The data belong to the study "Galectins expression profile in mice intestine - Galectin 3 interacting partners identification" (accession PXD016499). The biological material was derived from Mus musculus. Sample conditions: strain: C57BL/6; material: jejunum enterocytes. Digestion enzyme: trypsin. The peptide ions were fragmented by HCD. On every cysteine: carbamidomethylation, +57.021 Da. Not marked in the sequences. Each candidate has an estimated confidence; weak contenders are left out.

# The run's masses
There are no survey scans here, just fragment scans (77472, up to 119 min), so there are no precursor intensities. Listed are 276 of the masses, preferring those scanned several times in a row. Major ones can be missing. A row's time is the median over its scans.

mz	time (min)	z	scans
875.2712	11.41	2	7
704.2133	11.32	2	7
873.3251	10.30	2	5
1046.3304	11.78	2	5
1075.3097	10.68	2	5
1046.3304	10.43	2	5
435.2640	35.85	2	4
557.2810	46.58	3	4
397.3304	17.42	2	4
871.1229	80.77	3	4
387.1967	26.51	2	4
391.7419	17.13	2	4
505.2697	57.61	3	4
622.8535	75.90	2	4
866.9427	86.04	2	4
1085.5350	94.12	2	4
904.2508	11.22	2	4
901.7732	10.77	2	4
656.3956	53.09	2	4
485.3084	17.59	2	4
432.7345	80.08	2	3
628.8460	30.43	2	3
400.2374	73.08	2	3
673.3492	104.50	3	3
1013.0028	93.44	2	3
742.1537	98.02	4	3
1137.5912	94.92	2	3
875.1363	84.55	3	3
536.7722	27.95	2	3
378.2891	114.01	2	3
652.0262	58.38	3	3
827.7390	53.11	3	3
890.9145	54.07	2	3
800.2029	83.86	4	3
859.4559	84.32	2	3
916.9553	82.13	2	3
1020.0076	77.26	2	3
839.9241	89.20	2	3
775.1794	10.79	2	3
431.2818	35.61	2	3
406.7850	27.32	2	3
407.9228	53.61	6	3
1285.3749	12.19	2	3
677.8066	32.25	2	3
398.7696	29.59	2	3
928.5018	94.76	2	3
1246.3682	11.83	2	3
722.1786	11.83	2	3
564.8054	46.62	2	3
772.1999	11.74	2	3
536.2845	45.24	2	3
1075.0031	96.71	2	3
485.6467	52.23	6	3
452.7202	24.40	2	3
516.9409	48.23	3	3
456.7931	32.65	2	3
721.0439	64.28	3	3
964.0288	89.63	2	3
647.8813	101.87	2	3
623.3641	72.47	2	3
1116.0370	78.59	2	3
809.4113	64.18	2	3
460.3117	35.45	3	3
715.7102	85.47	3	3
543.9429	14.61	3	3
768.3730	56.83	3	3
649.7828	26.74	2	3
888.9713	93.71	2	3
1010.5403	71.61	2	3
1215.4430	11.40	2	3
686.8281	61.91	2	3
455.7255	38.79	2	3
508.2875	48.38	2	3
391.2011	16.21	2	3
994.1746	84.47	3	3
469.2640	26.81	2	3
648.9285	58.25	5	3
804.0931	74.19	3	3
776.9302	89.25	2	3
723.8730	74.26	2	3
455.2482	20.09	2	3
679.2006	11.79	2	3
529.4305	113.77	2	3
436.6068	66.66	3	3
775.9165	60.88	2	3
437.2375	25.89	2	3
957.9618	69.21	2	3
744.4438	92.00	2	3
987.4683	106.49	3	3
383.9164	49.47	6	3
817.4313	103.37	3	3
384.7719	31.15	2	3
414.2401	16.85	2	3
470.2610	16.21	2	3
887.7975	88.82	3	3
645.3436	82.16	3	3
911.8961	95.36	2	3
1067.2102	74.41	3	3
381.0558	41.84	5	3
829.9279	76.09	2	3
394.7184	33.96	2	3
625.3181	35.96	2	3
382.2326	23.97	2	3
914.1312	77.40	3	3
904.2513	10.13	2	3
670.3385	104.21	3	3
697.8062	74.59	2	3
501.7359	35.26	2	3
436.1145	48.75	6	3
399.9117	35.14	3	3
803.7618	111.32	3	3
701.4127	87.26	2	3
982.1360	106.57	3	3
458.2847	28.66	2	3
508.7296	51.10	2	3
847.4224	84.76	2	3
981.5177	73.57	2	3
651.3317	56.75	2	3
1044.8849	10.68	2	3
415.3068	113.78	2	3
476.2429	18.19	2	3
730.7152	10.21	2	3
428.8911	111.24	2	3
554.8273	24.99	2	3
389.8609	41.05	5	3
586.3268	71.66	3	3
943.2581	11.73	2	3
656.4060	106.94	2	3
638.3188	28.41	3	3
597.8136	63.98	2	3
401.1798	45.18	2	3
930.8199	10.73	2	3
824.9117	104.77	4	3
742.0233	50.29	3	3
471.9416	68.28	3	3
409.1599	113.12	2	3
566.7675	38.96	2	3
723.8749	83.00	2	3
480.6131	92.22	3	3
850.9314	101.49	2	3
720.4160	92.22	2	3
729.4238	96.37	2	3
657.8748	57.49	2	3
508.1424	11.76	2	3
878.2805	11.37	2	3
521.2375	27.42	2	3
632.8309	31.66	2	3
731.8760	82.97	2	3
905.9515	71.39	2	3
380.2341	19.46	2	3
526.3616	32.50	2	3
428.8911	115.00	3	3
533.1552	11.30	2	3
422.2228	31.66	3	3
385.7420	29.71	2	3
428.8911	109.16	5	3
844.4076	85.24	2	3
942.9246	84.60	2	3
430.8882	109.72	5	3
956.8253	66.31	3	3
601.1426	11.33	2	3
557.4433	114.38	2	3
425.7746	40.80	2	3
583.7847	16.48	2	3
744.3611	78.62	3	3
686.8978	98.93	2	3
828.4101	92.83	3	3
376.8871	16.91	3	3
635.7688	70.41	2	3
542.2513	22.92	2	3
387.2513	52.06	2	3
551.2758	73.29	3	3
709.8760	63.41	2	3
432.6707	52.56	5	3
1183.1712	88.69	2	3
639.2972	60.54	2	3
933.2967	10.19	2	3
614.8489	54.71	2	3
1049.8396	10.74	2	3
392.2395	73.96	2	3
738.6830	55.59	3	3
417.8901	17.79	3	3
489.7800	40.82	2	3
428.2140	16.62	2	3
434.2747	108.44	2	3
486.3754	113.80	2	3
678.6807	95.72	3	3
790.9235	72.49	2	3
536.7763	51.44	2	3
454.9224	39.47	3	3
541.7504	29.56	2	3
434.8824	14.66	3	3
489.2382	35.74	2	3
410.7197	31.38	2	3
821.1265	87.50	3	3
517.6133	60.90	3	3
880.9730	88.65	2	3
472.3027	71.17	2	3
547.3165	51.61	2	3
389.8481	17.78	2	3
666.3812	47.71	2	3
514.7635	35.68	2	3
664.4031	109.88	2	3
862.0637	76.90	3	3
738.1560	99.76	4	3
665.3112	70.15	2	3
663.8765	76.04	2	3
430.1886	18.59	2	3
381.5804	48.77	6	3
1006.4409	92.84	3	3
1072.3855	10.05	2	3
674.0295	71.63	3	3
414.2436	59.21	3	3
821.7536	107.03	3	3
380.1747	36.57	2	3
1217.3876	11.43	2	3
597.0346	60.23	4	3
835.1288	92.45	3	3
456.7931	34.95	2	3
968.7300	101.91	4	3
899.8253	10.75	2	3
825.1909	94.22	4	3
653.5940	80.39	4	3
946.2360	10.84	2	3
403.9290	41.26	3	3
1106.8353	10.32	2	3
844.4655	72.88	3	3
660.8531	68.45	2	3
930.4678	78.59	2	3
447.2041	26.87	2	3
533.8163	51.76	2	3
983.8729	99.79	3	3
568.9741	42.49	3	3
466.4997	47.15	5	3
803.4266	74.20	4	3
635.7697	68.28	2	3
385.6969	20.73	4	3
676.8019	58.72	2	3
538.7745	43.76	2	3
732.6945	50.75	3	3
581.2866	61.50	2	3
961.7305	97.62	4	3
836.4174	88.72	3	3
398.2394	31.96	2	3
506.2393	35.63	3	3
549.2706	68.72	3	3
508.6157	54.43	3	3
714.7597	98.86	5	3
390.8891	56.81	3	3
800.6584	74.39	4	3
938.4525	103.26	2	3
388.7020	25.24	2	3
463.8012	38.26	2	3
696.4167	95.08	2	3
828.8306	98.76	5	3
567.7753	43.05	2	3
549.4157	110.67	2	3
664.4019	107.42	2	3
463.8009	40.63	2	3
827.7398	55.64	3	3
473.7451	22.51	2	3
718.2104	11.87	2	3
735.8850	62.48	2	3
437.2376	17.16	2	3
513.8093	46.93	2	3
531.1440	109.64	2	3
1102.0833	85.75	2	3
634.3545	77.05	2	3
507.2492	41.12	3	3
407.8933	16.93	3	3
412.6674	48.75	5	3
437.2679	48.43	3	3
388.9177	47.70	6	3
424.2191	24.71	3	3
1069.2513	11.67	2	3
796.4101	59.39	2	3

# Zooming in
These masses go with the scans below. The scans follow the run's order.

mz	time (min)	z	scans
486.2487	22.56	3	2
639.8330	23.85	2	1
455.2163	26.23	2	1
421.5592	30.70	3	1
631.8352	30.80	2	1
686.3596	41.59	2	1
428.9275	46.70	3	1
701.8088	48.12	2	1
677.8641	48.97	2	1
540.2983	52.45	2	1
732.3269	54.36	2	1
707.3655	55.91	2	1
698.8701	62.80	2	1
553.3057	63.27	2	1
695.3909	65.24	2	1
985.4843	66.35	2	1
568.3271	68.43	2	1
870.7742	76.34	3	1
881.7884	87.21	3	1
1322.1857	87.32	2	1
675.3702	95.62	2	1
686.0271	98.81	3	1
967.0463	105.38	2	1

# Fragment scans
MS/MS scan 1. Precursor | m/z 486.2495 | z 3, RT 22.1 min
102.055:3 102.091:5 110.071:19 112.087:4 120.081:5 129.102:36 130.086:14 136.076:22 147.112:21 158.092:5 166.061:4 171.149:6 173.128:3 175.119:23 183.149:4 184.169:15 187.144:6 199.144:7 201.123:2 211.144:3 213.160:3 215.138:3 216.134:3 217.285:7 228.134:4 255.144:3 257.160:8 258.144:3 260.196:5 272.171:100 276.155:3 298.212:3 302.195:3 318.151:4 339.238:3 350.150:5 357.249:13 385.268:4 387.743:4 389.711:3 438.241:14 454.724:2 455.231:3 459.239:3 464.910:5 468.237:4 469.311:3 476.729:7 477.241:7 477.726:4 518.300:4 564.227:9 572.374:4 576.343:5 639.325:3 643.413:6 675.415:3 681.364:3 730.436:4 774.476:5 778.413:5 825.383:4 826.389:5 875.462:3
Interpreted peaks:
129.102  y1-H2O
136.076  Y immonium
147.112  y1
130.086  y1-NH3
357.249  y3
564.227  b4
643.413  y6
260.196  y2
572.374  y5
112.087  R-NH3 immonium
102.055  E immonium
339.238  y3-H2O
Top candidate: MREM(+15.99)YSASKPLK (confidence 0.50); else M(+15.99)REMYSASKPLK (confidence 0.45)

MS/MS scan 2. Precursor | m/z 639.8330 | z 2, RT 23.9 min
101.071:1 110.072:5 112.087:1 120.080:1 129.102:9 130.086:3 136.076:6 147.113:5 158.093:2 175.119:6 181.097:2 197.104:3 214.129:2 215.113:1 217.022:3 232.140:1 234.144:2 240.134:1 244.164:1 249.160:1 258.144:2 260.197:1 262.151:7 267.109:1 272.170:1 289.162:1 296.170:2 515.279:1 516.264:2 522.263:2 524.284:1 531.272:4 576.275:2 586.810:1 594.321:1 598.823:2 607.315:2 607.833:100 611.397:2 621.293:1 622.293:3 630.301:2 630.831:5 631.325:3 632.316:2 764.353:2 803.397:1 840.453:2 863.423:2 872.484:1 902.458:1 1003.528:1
Interpreted peaks:
607.833  precursor-CH4SO^2+
175.119  y1
630.831  precursor-H2O^2+
631.325  precursor-NH3^2+
197.104  b2-NH3
576.275  y6-CH4SO
296.170  b3-NH3
214.129  b2
158.093  y1-NH3
112.087  R-NH3 immonium
803.397  y8-CH4SO
215.113  y2-NH3
232.140  y2
Top candidate: GRVVNISSSM(+15.99)GR (confidence 0.90)

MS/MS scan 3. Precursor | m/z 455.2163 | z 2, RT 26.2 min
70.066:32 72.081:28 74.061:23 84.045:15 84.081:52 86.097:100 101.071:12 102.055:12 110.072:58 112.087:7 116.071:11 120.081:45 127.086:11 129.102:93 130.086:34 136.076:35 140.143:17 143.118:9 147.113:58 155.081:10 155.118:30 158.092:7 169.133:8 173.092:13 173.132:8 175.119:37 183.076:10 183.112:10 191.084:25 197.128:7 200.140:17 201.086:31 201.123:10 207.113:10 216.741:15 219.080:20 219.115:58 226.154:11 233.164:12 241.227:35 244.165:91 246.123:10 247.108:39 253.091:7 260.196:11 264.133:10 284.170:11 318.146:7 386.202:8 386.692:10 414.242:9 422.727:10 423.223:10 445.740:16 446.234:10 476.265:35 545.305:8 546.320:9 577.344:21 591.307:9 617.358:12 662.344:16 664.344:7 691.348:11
Interpreted peaks:
120.081  F immonium
175.119  y1
476.265  y4
70.066  P immonium
191.084  a2
219.080  b2
84.045  Q-NH3 immonium
101.071  Q immonium
691.348  y6
155.081  b2-CH4SO
158.092  y1-NH3
112.087  R-NH3 immonium
Top candidate: M(+15.99)ASQPFGR (confidence 0.90)

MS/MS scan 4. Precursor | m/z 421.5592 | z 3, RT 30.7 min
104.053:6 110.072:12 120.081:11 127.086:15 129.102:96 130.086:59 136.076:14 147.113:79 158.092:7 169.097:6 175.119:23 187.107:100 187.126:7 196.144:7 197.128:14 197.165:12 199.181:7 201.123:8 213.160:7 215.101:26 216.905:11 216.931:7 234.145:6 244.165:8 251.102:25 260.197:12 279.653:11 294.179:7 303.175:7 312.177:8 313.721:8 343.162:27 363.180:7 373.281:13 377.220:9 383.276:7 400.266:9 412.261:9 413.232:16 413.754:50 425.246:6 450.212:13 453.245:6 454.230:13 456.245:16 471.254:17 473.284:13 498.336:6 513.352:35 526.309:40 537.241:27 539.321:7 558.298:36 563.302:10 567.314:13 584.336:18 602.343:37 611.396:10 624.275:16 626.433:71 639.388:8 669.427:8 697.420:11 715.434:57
Interpreted peaks:
526.309  b5
537.241  y5
175.119  y1
624.275  y6
450.212  y4
611.396  a6
412.261  b4
639.388  b6
158.092  y1-NH3
363.180  y3
104.053  M immonium
Top candidate: GRVVNISSSMGR (confidence 0.90)

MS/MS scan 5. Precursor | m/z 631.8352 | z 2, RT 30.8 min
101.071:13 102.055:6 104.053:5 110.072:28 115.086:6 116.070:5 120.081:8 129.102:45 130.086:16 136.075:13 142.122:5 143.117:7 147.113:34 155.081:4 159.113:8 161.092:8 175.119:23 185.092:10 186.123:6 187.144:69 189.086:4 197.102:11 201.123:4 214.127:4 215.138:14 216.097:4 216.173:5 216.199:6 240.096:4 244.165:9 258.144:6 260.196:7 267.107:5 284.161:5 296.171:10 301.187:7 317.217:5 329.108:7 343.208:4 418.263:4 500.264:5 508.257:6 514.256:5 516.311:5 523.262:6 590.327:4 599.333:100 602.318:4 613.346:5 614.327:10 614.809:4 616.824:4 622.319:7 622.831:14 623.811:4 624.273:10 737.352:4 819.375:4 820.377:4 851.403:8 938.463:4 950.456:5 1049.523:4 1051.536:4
Interpreted peaks:
175.119  y1
622.831  precursor-H2O^2+
197.102  b2-NH3
296.171  b3-NH3
624.273  y6
851.403  y8
950.456  y9
104.053  M immonium
1049.523  y10
214.127  b2
737.352  y7
Top candidate: GRVVNISSSMGR (confidence 0.90)

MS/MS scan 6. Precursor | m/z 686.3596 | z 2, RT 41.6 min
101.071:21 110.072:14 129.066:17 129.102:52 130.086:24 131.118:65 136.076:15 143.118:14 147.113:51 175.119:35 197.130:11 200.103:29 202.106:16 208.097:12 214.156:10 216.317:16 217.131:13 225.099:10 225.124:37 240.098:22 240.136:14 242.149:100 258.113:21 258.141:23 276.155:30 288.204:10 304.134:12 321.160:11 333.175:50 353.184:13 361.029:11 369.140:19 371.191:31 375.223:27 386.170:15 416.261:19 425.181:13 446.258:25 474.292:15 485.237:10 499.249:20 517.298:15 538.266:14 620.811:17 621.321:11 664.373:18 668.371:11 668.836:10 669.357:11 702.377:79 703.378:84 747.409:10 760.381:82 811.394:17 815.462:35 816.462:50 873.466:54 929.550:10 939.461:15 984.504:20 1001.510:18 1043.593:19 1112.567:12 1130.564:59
Interpreted peaks:
242.149  b2
760.381  y7
1130.564  y10
873.466  y8
129.102  y1-H2O
147.113  y1
225.124  b2-NH3
371.191  b3
276.155  y2
375.223  y3
130.086  y1-NH3
258.141  y2-H2O
101.071  Q immonium
499.249  b4
984.504  y9-NH3
620.811  y11-H2O^2+
474.292  y4
353.184  b3-H2O
1112.567  y10-H2O
669.357  b6
214.156  a2
Top candidate: LQEQLGNDVVEK (confidence 0.99)
Apparently also in the isolation window: GAAQNIIPASTGAAK, 2+, precursor 685.38. Ions: b2 129.066, b3 200.103, b7 668.371, y8 702.377, y9 815.462

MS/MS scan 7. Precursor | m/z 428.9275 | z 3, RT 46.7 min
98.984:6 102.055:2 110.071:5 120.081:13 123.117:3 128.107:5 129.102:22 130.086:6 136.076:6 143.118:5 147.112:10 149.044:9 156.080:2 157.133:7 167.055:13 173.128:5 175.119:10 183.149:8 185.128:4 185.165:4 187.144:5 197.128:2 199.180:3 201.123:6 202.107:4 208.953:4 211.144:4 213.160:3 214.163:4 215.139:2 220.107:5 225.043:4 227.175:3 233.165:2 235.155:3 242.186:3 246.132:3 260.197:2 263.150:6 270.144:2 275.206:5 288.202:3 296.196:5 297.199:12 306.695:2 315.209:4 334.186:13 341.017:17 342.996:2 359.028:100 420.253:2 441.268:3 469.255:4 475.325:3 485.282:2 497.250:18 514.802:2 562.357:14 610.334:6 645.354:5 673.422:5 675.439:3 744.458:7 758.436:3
Interpreted peaks:
129.102  y1-H2O
497.250  b4
562.357  y5
334.186  b3
147.112  y1
610.334  b5
130.086  y1-NH3
136.076  Y immonium
263.150  b2
110.071  H immonium
275.206  y2
469.255  a4
475.325  y4
235.155  a2
675.439  y6
Top candidate: (+26.02)-VHAYIISSLKK (confidence 0.90)

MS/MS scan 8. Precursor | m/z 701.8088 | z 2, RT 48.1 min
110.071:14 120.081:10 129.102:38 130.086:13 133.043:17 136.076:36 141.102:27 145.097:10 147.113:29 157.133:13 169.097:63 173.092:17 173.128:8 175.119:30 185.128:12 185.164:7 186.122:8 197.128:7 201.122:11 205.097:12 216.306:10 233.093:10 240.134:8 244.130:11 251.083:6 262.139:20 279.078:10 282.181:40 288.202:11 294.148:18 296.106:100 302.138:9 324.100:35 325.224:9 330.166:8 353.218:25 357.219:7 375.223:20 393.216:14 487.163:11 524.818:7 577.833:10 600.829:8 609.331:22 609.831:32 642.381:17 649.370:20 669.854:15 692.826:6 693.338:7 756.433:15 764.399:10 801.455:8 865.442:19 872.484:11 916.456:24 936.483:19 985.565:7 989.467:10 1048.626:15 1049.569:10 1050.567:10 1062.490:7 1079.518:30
Interpreted peaks:
296.106  a2
129.102  y1-H2O
136.076  Y immonium
324.100  b2
1079.518  y9
147.113  y1
916.456  y8
375.223  y3
262.139  y2
642.381  y6
133.043  a1
130.086  y1-NH3
487.163  b3
244.130  y2-H2O
1062.490  y9-NH3
Top candidate: CYYCNGPILDK (confidence 0.99)
Apparently also in the isolation window: LAPALATGNTVVM(+15.99)K, 2+, precursor 701.39. Ions: b2 185.128, b3 282.181, y2 294.148, b4 353.218, y3 393.216, y7 764.399, y8 865.442, y9 936.483, y10 1049.569

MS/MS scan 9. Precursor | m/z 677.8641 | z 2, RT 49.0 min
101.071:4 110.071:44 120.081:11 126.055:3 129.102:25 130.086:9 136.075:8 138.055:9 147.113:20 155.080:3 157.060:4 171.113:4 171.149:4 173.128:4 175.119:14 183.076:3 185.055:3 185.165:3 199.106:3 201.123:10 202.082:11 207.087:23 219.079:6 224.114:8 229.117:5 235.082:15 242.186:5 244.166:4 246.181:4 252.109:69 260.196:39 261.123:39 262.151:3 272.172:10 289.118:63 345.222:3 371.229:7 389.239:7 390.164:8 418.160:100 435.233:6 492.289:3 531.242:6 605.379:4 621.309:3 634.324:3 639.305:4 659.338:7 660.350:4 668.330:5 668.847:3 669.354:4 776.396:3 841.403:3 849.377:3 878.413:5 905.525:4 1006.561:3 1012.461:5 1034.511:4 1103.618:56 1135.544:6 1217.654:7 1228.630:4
Interpreted peaks:
252.109  b2
1103.618  y10
110.071  H immonium
235.082  b2-NH3
175.119  y1
120.081  F immonium
224.114  a2
1217.654  y11
669.354  precursor-NH3^2+
605.379  y5
905.525  y8
668.847  precursor-H2O^2+
345.222  y3
492.289  y4
1006.561  y9
Top candidate: HNPTSNVLFLGR (confidence 0.99)
Apparently also in the isolation window: AM(+15.99)TGVEQWPYR, 2+, precursor 677.32. Ions: b2 219.079, y3 435.233, y4 621.309, y6 878.413, y9 1135.544

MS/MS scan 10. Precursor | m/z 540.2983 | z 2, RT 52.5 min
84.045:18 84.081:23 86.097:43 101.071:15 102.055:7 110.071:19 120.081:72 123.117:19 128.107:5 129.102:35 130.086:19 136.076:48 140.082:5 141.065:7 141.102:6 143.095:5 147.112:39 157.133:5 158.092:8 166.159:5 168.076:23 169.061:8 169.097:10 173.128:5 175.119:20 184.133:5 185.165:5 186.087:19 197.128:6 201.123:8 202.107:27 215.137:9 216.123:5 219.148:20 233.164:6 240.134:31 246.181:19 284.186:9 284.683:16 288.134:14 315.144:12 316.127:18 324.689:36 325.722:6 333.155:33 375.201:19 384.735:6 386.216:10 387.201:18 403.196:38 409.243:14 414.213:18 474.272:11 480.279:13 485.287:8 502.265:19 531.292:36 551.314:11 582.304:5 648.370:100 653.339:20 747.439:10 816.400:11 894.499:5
Interpreted peaks:
648.370  y6
120.081  F immonium
136.076  Y immonium
147.112  y1
403.196  internal PAAY
531.292  precursor-H2O^2+
324.689  y6^2+
129.102  y1-H2O
333.155  b3
240.134  internal PAA
84.081  K-NH3 immonium
168.076  b2-H2O
653.339  b7-H2O
502.265  internal PAAYV
186.087  b2
246.181  y2
130.086  y1-NH3
316.127  b3-NH3
84.045  Q-NH3 immonium
414.213  b4-H2O
101.071  a1
409.243  y3
480.279  y4
315.144  b3-H2O
816.400  b8-H2O
551.314  y5
169.097  internal PA
747.439  y7
158.092  a2
169.061  b2-NH3
141.102  internal PA-CO
197.128  internal VP
894.499  y8
582.304  b6-H2O
Top candidate: QGFVPAAYVK (confidence 0.99)

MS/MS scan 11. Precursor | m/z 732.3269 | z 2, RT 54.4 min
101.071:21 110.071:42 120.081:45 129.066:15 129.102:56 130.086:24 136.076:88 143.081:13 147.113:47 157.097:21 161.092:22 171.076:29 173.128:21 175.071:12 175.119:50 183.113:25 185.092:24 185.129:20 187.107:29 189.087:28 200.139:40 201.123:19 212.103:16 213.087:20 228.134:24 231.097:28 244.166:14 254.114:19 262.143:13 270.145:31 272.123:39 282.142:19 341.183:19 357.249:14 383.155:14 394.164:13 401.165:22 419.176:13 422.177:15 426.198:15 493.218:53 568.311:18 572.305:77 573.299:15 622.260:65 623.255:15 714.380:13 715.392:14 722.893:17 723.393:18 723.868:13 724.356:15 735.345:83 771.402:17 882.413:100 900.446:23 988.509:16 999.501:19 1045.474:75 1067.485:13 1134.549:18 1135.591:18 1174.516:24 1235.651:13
Interpreted peaks:
882.413  y7
136.076  Y immonium
735.345  y6
1045.474  y8
622.260  y5
493.218  y4
175.119  y1
120.081  F immonium
272.123  b3-H2O
171.076  b2-H2O
231.097  internal TE
189.087  b2
1174.516  y9
401.165  b4-H2O
161.092  a2
213.087  internal TE-H2O
422.177  y3
419.176  b4
Top candidate: TSTEYFLEACSR (confidence 0.99)

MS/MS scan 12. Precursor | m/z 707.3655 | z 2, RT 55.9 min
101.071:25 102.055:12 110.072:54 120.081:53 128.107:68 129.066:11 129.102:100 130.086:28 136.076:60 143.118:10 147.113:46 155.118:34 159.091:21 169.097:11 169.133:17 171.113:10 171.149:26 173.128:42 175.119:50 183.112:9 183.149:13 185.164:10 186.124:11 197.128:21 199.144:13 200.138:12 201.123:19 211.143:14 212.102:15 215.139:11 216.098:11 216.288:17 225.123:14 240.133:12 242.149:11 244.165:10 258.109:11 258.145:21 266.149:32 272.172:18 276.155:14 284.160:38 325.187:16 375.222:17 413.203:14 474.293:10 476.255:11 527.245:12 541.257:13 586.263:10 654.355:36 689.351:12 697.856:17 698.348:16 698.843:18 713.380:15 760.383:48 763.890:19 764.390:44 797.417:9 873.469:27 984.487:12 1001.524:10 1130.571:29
Compared with scan 6, the neutral mass is about 42.01 Da heavier. Shared peaks include that scan's y1, y2, y3, y4, y7, y8 and y10. Moved by the same mass: scan 6's b2 to 284.160, b3 to 413.203, b4 to 541.257.
Interpreted peaks:
129.102  y1-H2O
128.107  a1
760.383  y7
147.113  y1
284.160  b2
266.149  b2-H2O
1130.571  y10
130.086  y1-NH3
873.469  y8
101.071  Q immonium
258.145  y2-H2O
698.843  precursor-NH3^2+
375.222  y3
276.155  y2
413.203  b3
541.257  b4
984.487  y9-NH3
102.055  E immonium
1001.524  y9
474.293  y4
Top candidate: (+42.01)-LQEQLGNDVVEK (confidence 0.90)

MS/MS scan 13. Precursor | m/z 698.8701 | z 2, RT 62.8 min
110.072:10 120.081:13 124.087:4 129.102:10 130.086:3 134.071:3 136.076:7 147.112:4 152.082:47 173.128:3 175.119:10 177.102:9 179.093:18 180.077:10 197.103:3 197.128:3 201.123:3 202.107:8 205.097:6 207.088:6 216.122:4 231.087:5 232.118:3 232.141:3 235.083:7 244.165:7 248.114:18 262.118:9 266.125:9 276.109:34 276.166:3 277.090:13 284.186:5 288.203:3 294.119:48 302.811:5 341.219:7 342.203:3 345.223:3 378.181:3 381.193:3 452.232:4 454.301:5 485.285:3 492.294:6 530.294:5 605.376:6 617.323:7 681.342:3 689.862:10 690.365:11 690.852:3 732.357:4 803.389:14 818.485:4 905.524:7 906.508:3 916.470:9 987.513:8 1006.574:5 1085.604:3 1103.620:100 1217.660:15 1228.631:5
Compared with scan 9, the neutral mass is about 42.01 Da heavier. Recurring here: that scan's y1, y3, y4, y5, y8, y9, y10 and y11. Moved by the same mass: that scan's b2 to 294.119.
Interpreted peaks:
1103.620  y10
294.119  b2
152.082  a1
276.109  b2-H2O
1217.660  y11
277.090  b2-NH3
120.081  F immonium
690.365  precursor-NH3^2+
180.077  b1
175.119  y1
110.072  H immonium
689.862  precursor-H2O^2+
266.125  a2
905.524  y8
492.294  y4
605.376  y5
1006.574  y9
818.485  y7
232.141  y2
345.223  y3
1085.604  y10-H2O
Top candidate: (+42.01)-HNPTSNVLFLGR (confidence 0.85)

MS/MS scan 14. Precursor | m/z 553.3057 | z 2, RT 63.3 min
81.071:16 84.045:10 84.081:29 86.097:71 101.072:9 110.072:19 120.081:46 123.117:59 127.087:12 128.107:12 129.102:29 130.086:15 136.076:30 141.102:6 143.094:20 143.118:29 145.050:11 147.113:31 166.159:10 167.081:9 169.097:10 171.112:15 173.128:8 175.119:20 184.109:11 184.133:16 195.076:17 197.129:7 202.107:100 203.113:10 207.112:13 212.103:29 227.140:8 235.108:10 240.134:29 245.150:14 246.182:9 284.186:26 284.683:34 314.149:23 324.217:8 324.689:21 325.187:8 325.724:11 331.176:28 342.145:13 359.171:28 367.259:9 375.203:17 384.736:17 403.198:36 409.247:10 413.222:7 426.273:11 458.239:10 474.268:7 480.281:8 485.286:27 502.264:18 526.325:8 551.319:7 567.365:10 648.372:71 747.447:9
Relative to scan 10, the neutral mass is about 26.01 Da heavier. Shared peaks include scan 10's y1, y2, y3, y4, y5, y6, y6^2+ and y7. Shifted by that mass: scan 10's b2 to 212.103, b3 to 359.171.
Interpreted peaks:
648.372  y6
120.081  F immonium
403.198  internal PAAY
147.113  y1
136.076  Y immonium
84.081  K-NH3 immonium
212.103  b2
240.134  internal PAA
129.102  y1-H2O
359.171  b3
331.176  a3
324.689  y6^2+
502.264  internal PAAYV
195.076  b2-NH3
130.086  y1-NH3
342.145  b3-NH3
127.087  a1
184.109  a2
409.247  y3
84.045  Q-NH3 immonium
458.239  b4
747.447  y7
246.182  y2
101.072  Q immonium
480.281  y4
551.319  y5
Top candidate: (+26.02)-QGFVPAAYVK (confidence 0.85)

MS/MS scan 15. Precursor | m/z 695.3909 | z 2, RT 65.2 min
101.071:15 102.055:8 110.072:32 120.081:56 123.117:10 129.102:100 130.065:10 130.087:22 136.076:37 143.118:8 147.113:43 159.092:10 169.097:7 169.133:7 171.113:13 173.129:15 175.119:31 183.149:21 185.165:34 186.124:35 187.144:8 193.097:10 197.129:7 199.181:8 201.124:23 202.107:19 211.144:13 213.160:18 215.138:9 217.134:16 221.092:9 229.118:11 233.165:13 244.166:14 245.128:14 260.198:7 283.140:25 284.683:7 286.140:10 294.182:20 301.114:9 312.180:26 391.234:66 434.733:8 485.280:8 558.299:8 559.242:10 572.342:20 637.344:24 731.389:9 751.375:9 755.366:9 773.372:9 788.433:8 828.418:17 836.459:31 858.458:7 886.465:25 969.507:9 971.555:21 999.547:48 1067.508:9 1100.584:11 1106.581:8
Interpreted peaks:
129.102  y1-H2O
391.234  y3
120.081  F immonium
999.547  b9
147.113  y1
886.465  b8
130.087  y1-NH3
971.555  a9
294.182  y2
559.242  b5
773.372  b7
755.366  b7-H2O
434.733  b8-H2O^2+
Top candidate: RATDDITLLPFK (confidence 0.99)

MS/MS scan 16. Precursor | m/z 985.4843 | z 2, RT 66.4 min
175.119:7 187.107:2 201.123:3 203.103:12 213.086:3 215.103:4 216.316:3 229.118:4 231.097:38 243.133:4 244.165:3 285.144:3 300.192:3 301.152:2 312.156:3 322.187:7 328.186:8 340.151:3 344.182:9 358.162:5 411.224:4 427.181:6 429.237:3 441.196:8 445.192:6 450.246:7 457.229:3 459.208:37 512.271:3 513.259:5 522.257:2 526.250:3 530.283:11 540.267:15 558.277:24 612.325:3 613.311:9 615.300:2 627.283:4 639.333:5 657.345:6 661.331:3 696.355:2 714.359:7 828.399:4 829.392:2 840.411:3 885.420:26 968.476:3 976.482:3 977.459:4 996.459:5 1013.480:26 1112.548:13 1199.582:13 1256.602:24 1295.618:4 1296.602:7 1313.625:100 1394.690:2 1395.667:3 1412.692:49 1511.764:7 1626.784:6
Interpreted peaks:
1313.625  y12
1412.692  y13
231.097  b2
459.208  b4
1013.480  y8
885.420  y7
1256.602  b13
558.277  b5
540.267  b5-H2O
1112.548  y9
1199.582  y10
203.103  a2
530.283  a5
344.182  b3
613.311  y4
441.196  b4-H2O
328.186  internal LDV
175.119  y1
450.246  y3
1296.602  y12-NH3
322.187  y2
1511.764  y14
1626.784  y15
657.345  b6
358.162  internal ELD
639.333  b6-H2O
996.459  y8-NH3
243.133  internal EL
828.399  y6
1295.618  y12-H2O
215.103  internal DV
229.118  internal LD
1395.667  y13-NH3
340.151  internal ELD-H2O
976.482  precursor-H2O^2+
457.229  internal ELDV
213.086  b2-H2O
201.123  internal LD-CO
840.411  b9-H2O
696.355  b7-H2O
187.107  internal SV
301.152  internal VGGS
1394.690  y13-H2O
Top candidate: TELDVVGGSVQGNTYQFR (confidence 0.99)

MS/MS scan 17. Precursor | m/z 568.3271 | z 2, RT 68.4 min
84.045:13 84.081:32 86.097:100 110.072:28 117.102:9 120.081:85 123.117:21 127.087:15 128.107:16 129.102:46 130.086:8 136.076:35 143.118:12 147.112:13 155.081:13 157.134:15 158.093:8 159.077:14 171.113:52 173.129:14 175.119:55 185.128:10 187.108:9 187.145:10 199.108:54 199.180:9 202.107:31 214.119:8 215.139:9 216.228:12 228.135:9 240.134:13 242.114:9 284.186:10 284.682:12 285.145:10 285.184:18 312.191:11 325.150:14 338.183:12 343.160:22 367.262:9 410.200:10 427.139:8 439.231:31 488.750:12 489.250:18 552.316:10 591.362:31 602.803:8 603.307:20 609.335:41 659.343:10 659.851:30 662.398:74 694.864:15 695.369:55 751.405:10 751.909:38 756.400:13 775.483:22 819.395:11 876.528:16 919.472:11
Interpreted peaks:
86.097  L/I immonium
120.081  F immonium
662.398  y6
175.119  y1
591.362  y5
343.160  b4-H2O
775.483  y7
876.528  y8
159.077  b2
242.114  b3-H2O
158.093  y1-NH3
Top candidate: TGTTIAGLVFR (confidence 0.99)
Apparently also in the isolation window: VCEHLNLLEKDYFGLTYR, 4+, precursor 568.29. Ions: y2 338.183, y3 439.231, y4 552.316, y5 609.335, y6 756.400, y7 919.472

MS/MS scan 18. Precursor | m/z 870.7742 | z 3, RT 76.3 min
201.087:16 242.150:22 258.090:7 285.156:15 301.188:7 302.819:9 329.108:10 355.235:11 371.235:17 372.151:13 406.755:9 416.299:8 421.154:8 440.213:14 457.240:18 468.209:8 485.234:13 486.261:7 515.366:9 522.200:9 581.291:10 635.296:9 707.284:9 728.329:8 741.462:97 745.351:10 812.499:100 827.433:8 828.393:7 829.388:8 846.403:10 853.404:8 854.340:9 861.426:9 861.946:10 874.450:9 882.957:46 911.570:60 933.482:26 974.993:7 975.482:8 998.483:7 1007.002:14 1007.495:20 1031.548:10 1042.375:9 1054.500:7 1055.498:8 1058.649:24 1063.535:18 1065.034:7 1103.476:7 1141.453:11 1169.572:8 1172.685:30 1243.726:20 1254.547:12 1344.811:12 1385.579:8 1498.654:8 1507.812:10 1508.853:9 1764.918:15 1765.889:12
Interpreted peaks:
812.499  y7
741.462  y6
911.570  y8
882.957  y15^2+
1172.685  y10
933.482  y16^2+
1058.649  y9
1243.726  y11
1007.495  y17^2+ 13C
1063.535  y18^2+
457.240  a5
371.235  y6^2+
201.087  b2
285.156  internal NGL
1764.918  y15
1007.002  y17^2+
372.151  b4
485.234  b5
581.291  b6-NH3
846.403  b8
1031.548  y18-CH4SO^2+
1507.812  y13
745.351  b7
406.755  y7^2+
874.450  y15-NH3^2+
515.366  y4
707.284  internal PCYTAN
522.200  internal TPCY
468.209  b5-NH3
421.154  internal PCY
829.388  b8-NH3
728.329  b7-NH3
416.299  y3
828.393  b8-H2O
1103.476  b10
258.090  internal PC
998.483  y17-NH3^2+
Top candidate: AENGLLM(+15.99)TPCYTANFVAPEVLKR (confidence 0.99)

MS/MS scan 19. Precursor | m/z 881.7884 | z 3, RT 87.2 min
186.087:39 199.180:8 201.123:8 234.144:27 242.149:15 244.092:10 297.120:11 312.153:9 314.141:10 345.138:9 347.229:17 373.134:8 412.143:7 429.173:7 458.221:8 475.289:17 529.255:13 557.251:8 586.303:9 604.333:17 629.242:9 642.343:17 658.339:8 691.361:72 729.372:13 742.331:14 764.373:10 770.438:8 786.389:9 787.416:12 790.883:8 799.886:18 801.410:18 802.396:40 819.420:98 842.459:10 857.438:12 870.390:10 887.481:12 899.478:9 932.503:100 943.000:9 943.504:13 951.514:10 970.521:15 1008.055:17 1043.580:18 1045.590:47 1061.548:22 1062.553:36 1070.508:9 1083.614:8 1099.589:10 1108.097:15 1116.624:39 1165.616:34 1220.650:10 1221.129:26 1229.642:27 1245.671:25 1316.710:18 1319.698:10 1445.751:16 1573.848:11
Interpreted peaks:
932.503  y8
819.420  y7
691.361  y6
1045.590  y9
802.396  y7-NH3
1116.624  y10
186.087  b2
1165.616  y21^2+
1229.642  y22^2+
234.144  y2
1221.129  y22-NH3^2+
1245.671  y11
1043.580  y19^2+
801.410  y7-H2O
799.886  b15^2+
1316.710  y12
1008.055  y18^2+
475.289  y4
604.333  y5
347.229  y3
1445.751  y13
242.149  internal LQ
1108.097  y20^2+
742.331  b7
943.504  y17-NH3^2+ 13C
887.481  y16^2+
787.416  y14^2+
297.120  b3-NH3
1573.848  y14
764.373  b14^2+
870.390  b8
244.092  internal QD
314.141  b3
1099.589  y10-NH3
951.514  y17^2+
1070.508  b10
629.242  b6
943.000  y17-NH3^2+
345.138  internal QSE
790.883  b15-H2O^2+
201.123  internal SL
373.134  internal QDE
458.221  internal KEAE
429.173  b4
412.143  b4-NH3
Top candidate: GQQDEALQSLKEAEALIQSEQLSK (confidence 0.99)

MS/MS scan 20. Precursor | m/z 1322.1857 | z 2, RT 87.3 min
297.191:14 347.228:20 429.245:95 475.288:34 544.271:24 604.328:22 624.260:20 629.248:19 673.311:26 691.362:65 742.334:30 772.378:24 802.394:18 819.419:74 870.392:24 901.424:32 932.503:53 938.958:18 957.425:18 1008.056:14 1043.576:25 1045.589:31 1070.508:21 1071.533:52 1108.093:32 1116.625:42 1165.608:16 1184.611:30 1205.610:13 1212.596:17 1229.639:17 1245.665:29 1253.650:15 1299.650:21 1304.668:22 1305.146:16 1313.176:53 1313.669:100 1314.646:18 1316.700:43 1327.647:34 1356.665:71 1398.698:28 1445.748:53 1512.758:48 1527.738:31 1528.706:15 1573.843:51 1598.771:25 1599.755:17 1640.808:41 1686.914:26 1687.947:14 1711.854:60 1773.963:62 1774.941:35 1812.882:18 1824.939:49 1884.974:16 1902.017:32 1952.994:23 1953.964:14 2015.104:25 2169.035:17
The same neutral mass as scan 19, at another charge and at about the same time. Shared peaks include scan 19's y12, y13, y14, y18^2+, y19^2+, y20^2+, y21^2+ and y22^2+.
Interpreted peaks:
1313.669  precursor-NH3^2+
819.419  y7
691.362  y6
1773.963  y16
1711.854  b16
1445.748  y13
1313.176  precursor-H2O^2+
932.503  y8
1573.843  y14
1824.939  b17
1316.700  y12
1116.625  y10
1327.647  b12
475.288  y4
1902.017  y17
1108.093  y20^2+
1527.738  b14
1045.589  y9
742.334  b7
1245.665  y11
1398.698  b13
1686.914  y15
1598.771  b15
2015.104  y18
1043.576  y19^2+
870.392  b8
1952.994  b18
604.328  y5
1070.508  b10
1299.650  a12
347.228  y3
629.248  b6
957.425  b9
802.394  y7-NH3
1229.639  y22^2+
1165.608  y21^2+
1884.974  y17-NH3
1008.056  y18^2+
1205.610  b22^2+
Top candidate: GQQDEALQSLKEAEALIQSEQLSK (confidence 0.90)

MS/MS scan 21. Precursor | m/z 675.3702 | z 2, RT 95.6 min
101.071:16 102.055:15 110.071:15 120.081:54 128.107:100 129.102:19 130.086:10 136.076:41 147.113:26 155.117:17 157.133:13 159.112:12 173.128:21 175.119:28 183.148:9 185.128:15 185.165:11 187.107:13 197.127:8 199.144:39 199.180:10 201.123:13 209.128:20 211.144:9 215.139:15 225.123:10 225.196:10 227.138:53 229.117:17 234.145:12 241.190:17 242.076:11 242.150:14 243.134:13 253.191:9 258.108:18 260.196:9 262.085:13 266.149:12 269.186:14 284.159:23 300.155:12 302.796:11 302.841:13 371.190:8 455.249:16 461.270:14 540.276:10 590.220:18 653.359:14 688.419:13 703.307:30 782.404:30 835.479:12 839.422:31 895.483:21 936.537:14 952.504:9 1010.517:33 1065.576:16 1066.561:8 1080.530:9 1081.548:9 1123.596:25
Interpreted peaks:
128.107  a1
227.138  b2
136.076  Y immonium
199.144  a2
1010.517  y8
782.404  y6
175.119  y1
1123.596  y9
895.483  y7
209.128  b2-H2O
455.249  b4
102.055  E immonium
653.359  y5
300.155  internal ALD
540.276  y4
Top candidate: (+42.01)-LALDIEITTYR (confidence 0.80)

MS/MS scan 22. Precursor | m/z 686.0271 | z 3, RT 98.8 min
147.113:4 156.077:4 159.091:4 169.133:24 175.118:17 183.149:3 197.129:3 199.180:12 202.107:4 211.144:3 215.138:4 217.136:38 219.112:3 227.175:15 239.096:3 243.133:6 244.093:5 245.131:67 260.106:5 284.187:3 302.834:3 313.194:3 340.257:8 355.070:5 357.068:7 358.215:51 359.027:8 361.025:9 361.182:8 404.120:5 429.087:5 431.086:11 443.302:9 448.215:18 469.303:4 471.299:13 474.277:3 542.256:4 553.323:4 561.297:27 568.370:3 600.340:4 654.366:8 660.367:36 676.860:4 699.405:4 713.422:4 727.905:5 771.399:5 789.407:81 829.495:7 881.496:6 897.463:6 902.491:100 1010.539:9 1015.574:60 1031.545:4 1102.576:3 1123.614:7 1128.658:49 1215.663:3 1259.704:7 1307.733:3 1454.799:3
Interpreted peaks:
175.118  y1
1010.539  y8
654.366  y5
1123.614  y9
881.496  y7
260.106  b2
727.905  y12^2+
553.323  y4
1307.733  y11
1454.799  y12
Top candidate: VCDQVFALIENLTHQIR (confidence 0.90)
Apparently also in the isolation window: LMLLLEVISGER, 2+, precursor 686.90. Ions: b2 245.131, b3 358.215, y3 361.182, y4 448.215, b4 471.299, y5 561.297, y6 660.367, b6 713.422, y7 789.407, y8 902.491, y9 1015.574, y10 1128.658, y11 1259.704

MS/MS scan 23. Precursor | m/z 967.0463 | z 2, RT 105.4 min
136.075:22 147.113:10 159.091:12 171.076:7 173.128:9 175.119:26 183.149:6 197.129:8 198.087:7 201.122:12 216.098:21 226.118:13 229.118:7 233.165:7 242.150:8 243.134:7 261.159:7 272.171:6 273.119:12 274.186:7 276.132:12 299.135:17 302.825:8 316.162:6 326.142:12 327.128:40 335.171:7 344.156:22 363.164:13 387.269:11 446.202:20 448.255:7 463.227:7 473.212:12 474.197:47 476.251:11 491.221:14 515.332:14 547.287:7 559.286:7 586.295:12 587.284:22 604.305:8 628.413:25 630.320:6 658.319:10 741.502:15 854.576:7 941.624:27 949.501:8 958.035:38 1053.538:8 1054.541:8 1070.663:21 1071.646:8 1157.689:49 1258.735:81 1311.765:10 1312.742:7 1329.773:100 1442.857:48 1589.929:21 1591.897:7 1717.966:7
Interpreted peaks:
1329.773  y12
1258.735  y11
1157.689  y10
1442.857  y13
474.197  b5-NH3
327.128  b4-NH3
958.035  precursor-H2O^2+
941.624  y8
175.119  y1
628.413  y5
587.284  b6-NH3
344.156  b4
1070.663  y9
216.098  b2
1589.929  y14
741.502  y6
515.332  y4
491.221  b5
363.164  internal SGAF
273.119  b3
326.142  b4-H2O
276.132  internal GAF
586.295  b6-H2O
201.122  internal SL
473.212  b5-H2O
387.269  y3
1311.765  y12-H2O
658.319  b7-NH3
173.128  internal SL-CO
604.305  b6
242.150  internal LQ
463.227  a5
274.186  y2
854.576  y7
261.159  internal FL
198.087  b2-H2O
233.165  internal FL-CO
1717.966  y16
1312.742  y12-NH3
316.162  a4
Top candidate: QSGAFLATSESLILQLVR (confidence 0.99)

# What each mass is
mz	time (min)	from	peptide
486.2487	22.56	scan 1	MREM(+15.99)YSASKPLK (site uncertain)
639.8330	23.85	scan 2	GRVVNISSSM(+15.99)GR
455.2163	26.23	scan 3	M(+15.99)ASQPFGR
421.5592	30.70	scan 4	GRVVNISSSMGR
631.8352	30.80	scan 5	GRVVNISSSMGR
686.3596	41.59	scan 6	LQEQLGNDVVEK
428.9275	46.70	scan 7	(+26.02)-VHAYIISSLKK
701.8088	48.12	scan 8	CYYCNGPILDK
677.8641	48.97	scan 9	HNPTSNVLFLGR
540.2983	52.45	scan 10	QGFVPAAYVK
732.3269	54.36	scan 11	TSTEYFLEACSR
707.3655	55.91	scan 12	(+42.01)-LQEQLGNDVVEK
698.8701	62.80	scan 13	(+42.01)-HNPTSNVLFLGR
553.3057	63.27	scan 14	(+26.02)-QGFVPAAYVK
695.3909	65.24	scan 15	RATDDITLLPFK
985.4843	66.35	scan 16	TELDVVGGSVQGNTYQFR
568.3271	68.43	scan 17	TGTTIAGLVFR
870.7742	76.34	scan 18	AENGLLM(+15.99)TPCYTANFVAPEVLKR
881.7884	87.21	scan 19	GQQDEALQSLKEAEALIQSEQLSK
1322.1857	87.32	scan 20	GQQDEALQSLKEAEALIQSEQLSK
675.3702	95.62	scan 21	(+42.01)-LALDIEITTYR (uncertain)
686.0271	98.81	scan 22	VCDQVFALIENLTHQIR
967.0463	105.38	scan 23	QSGAFLATSESLILQLVR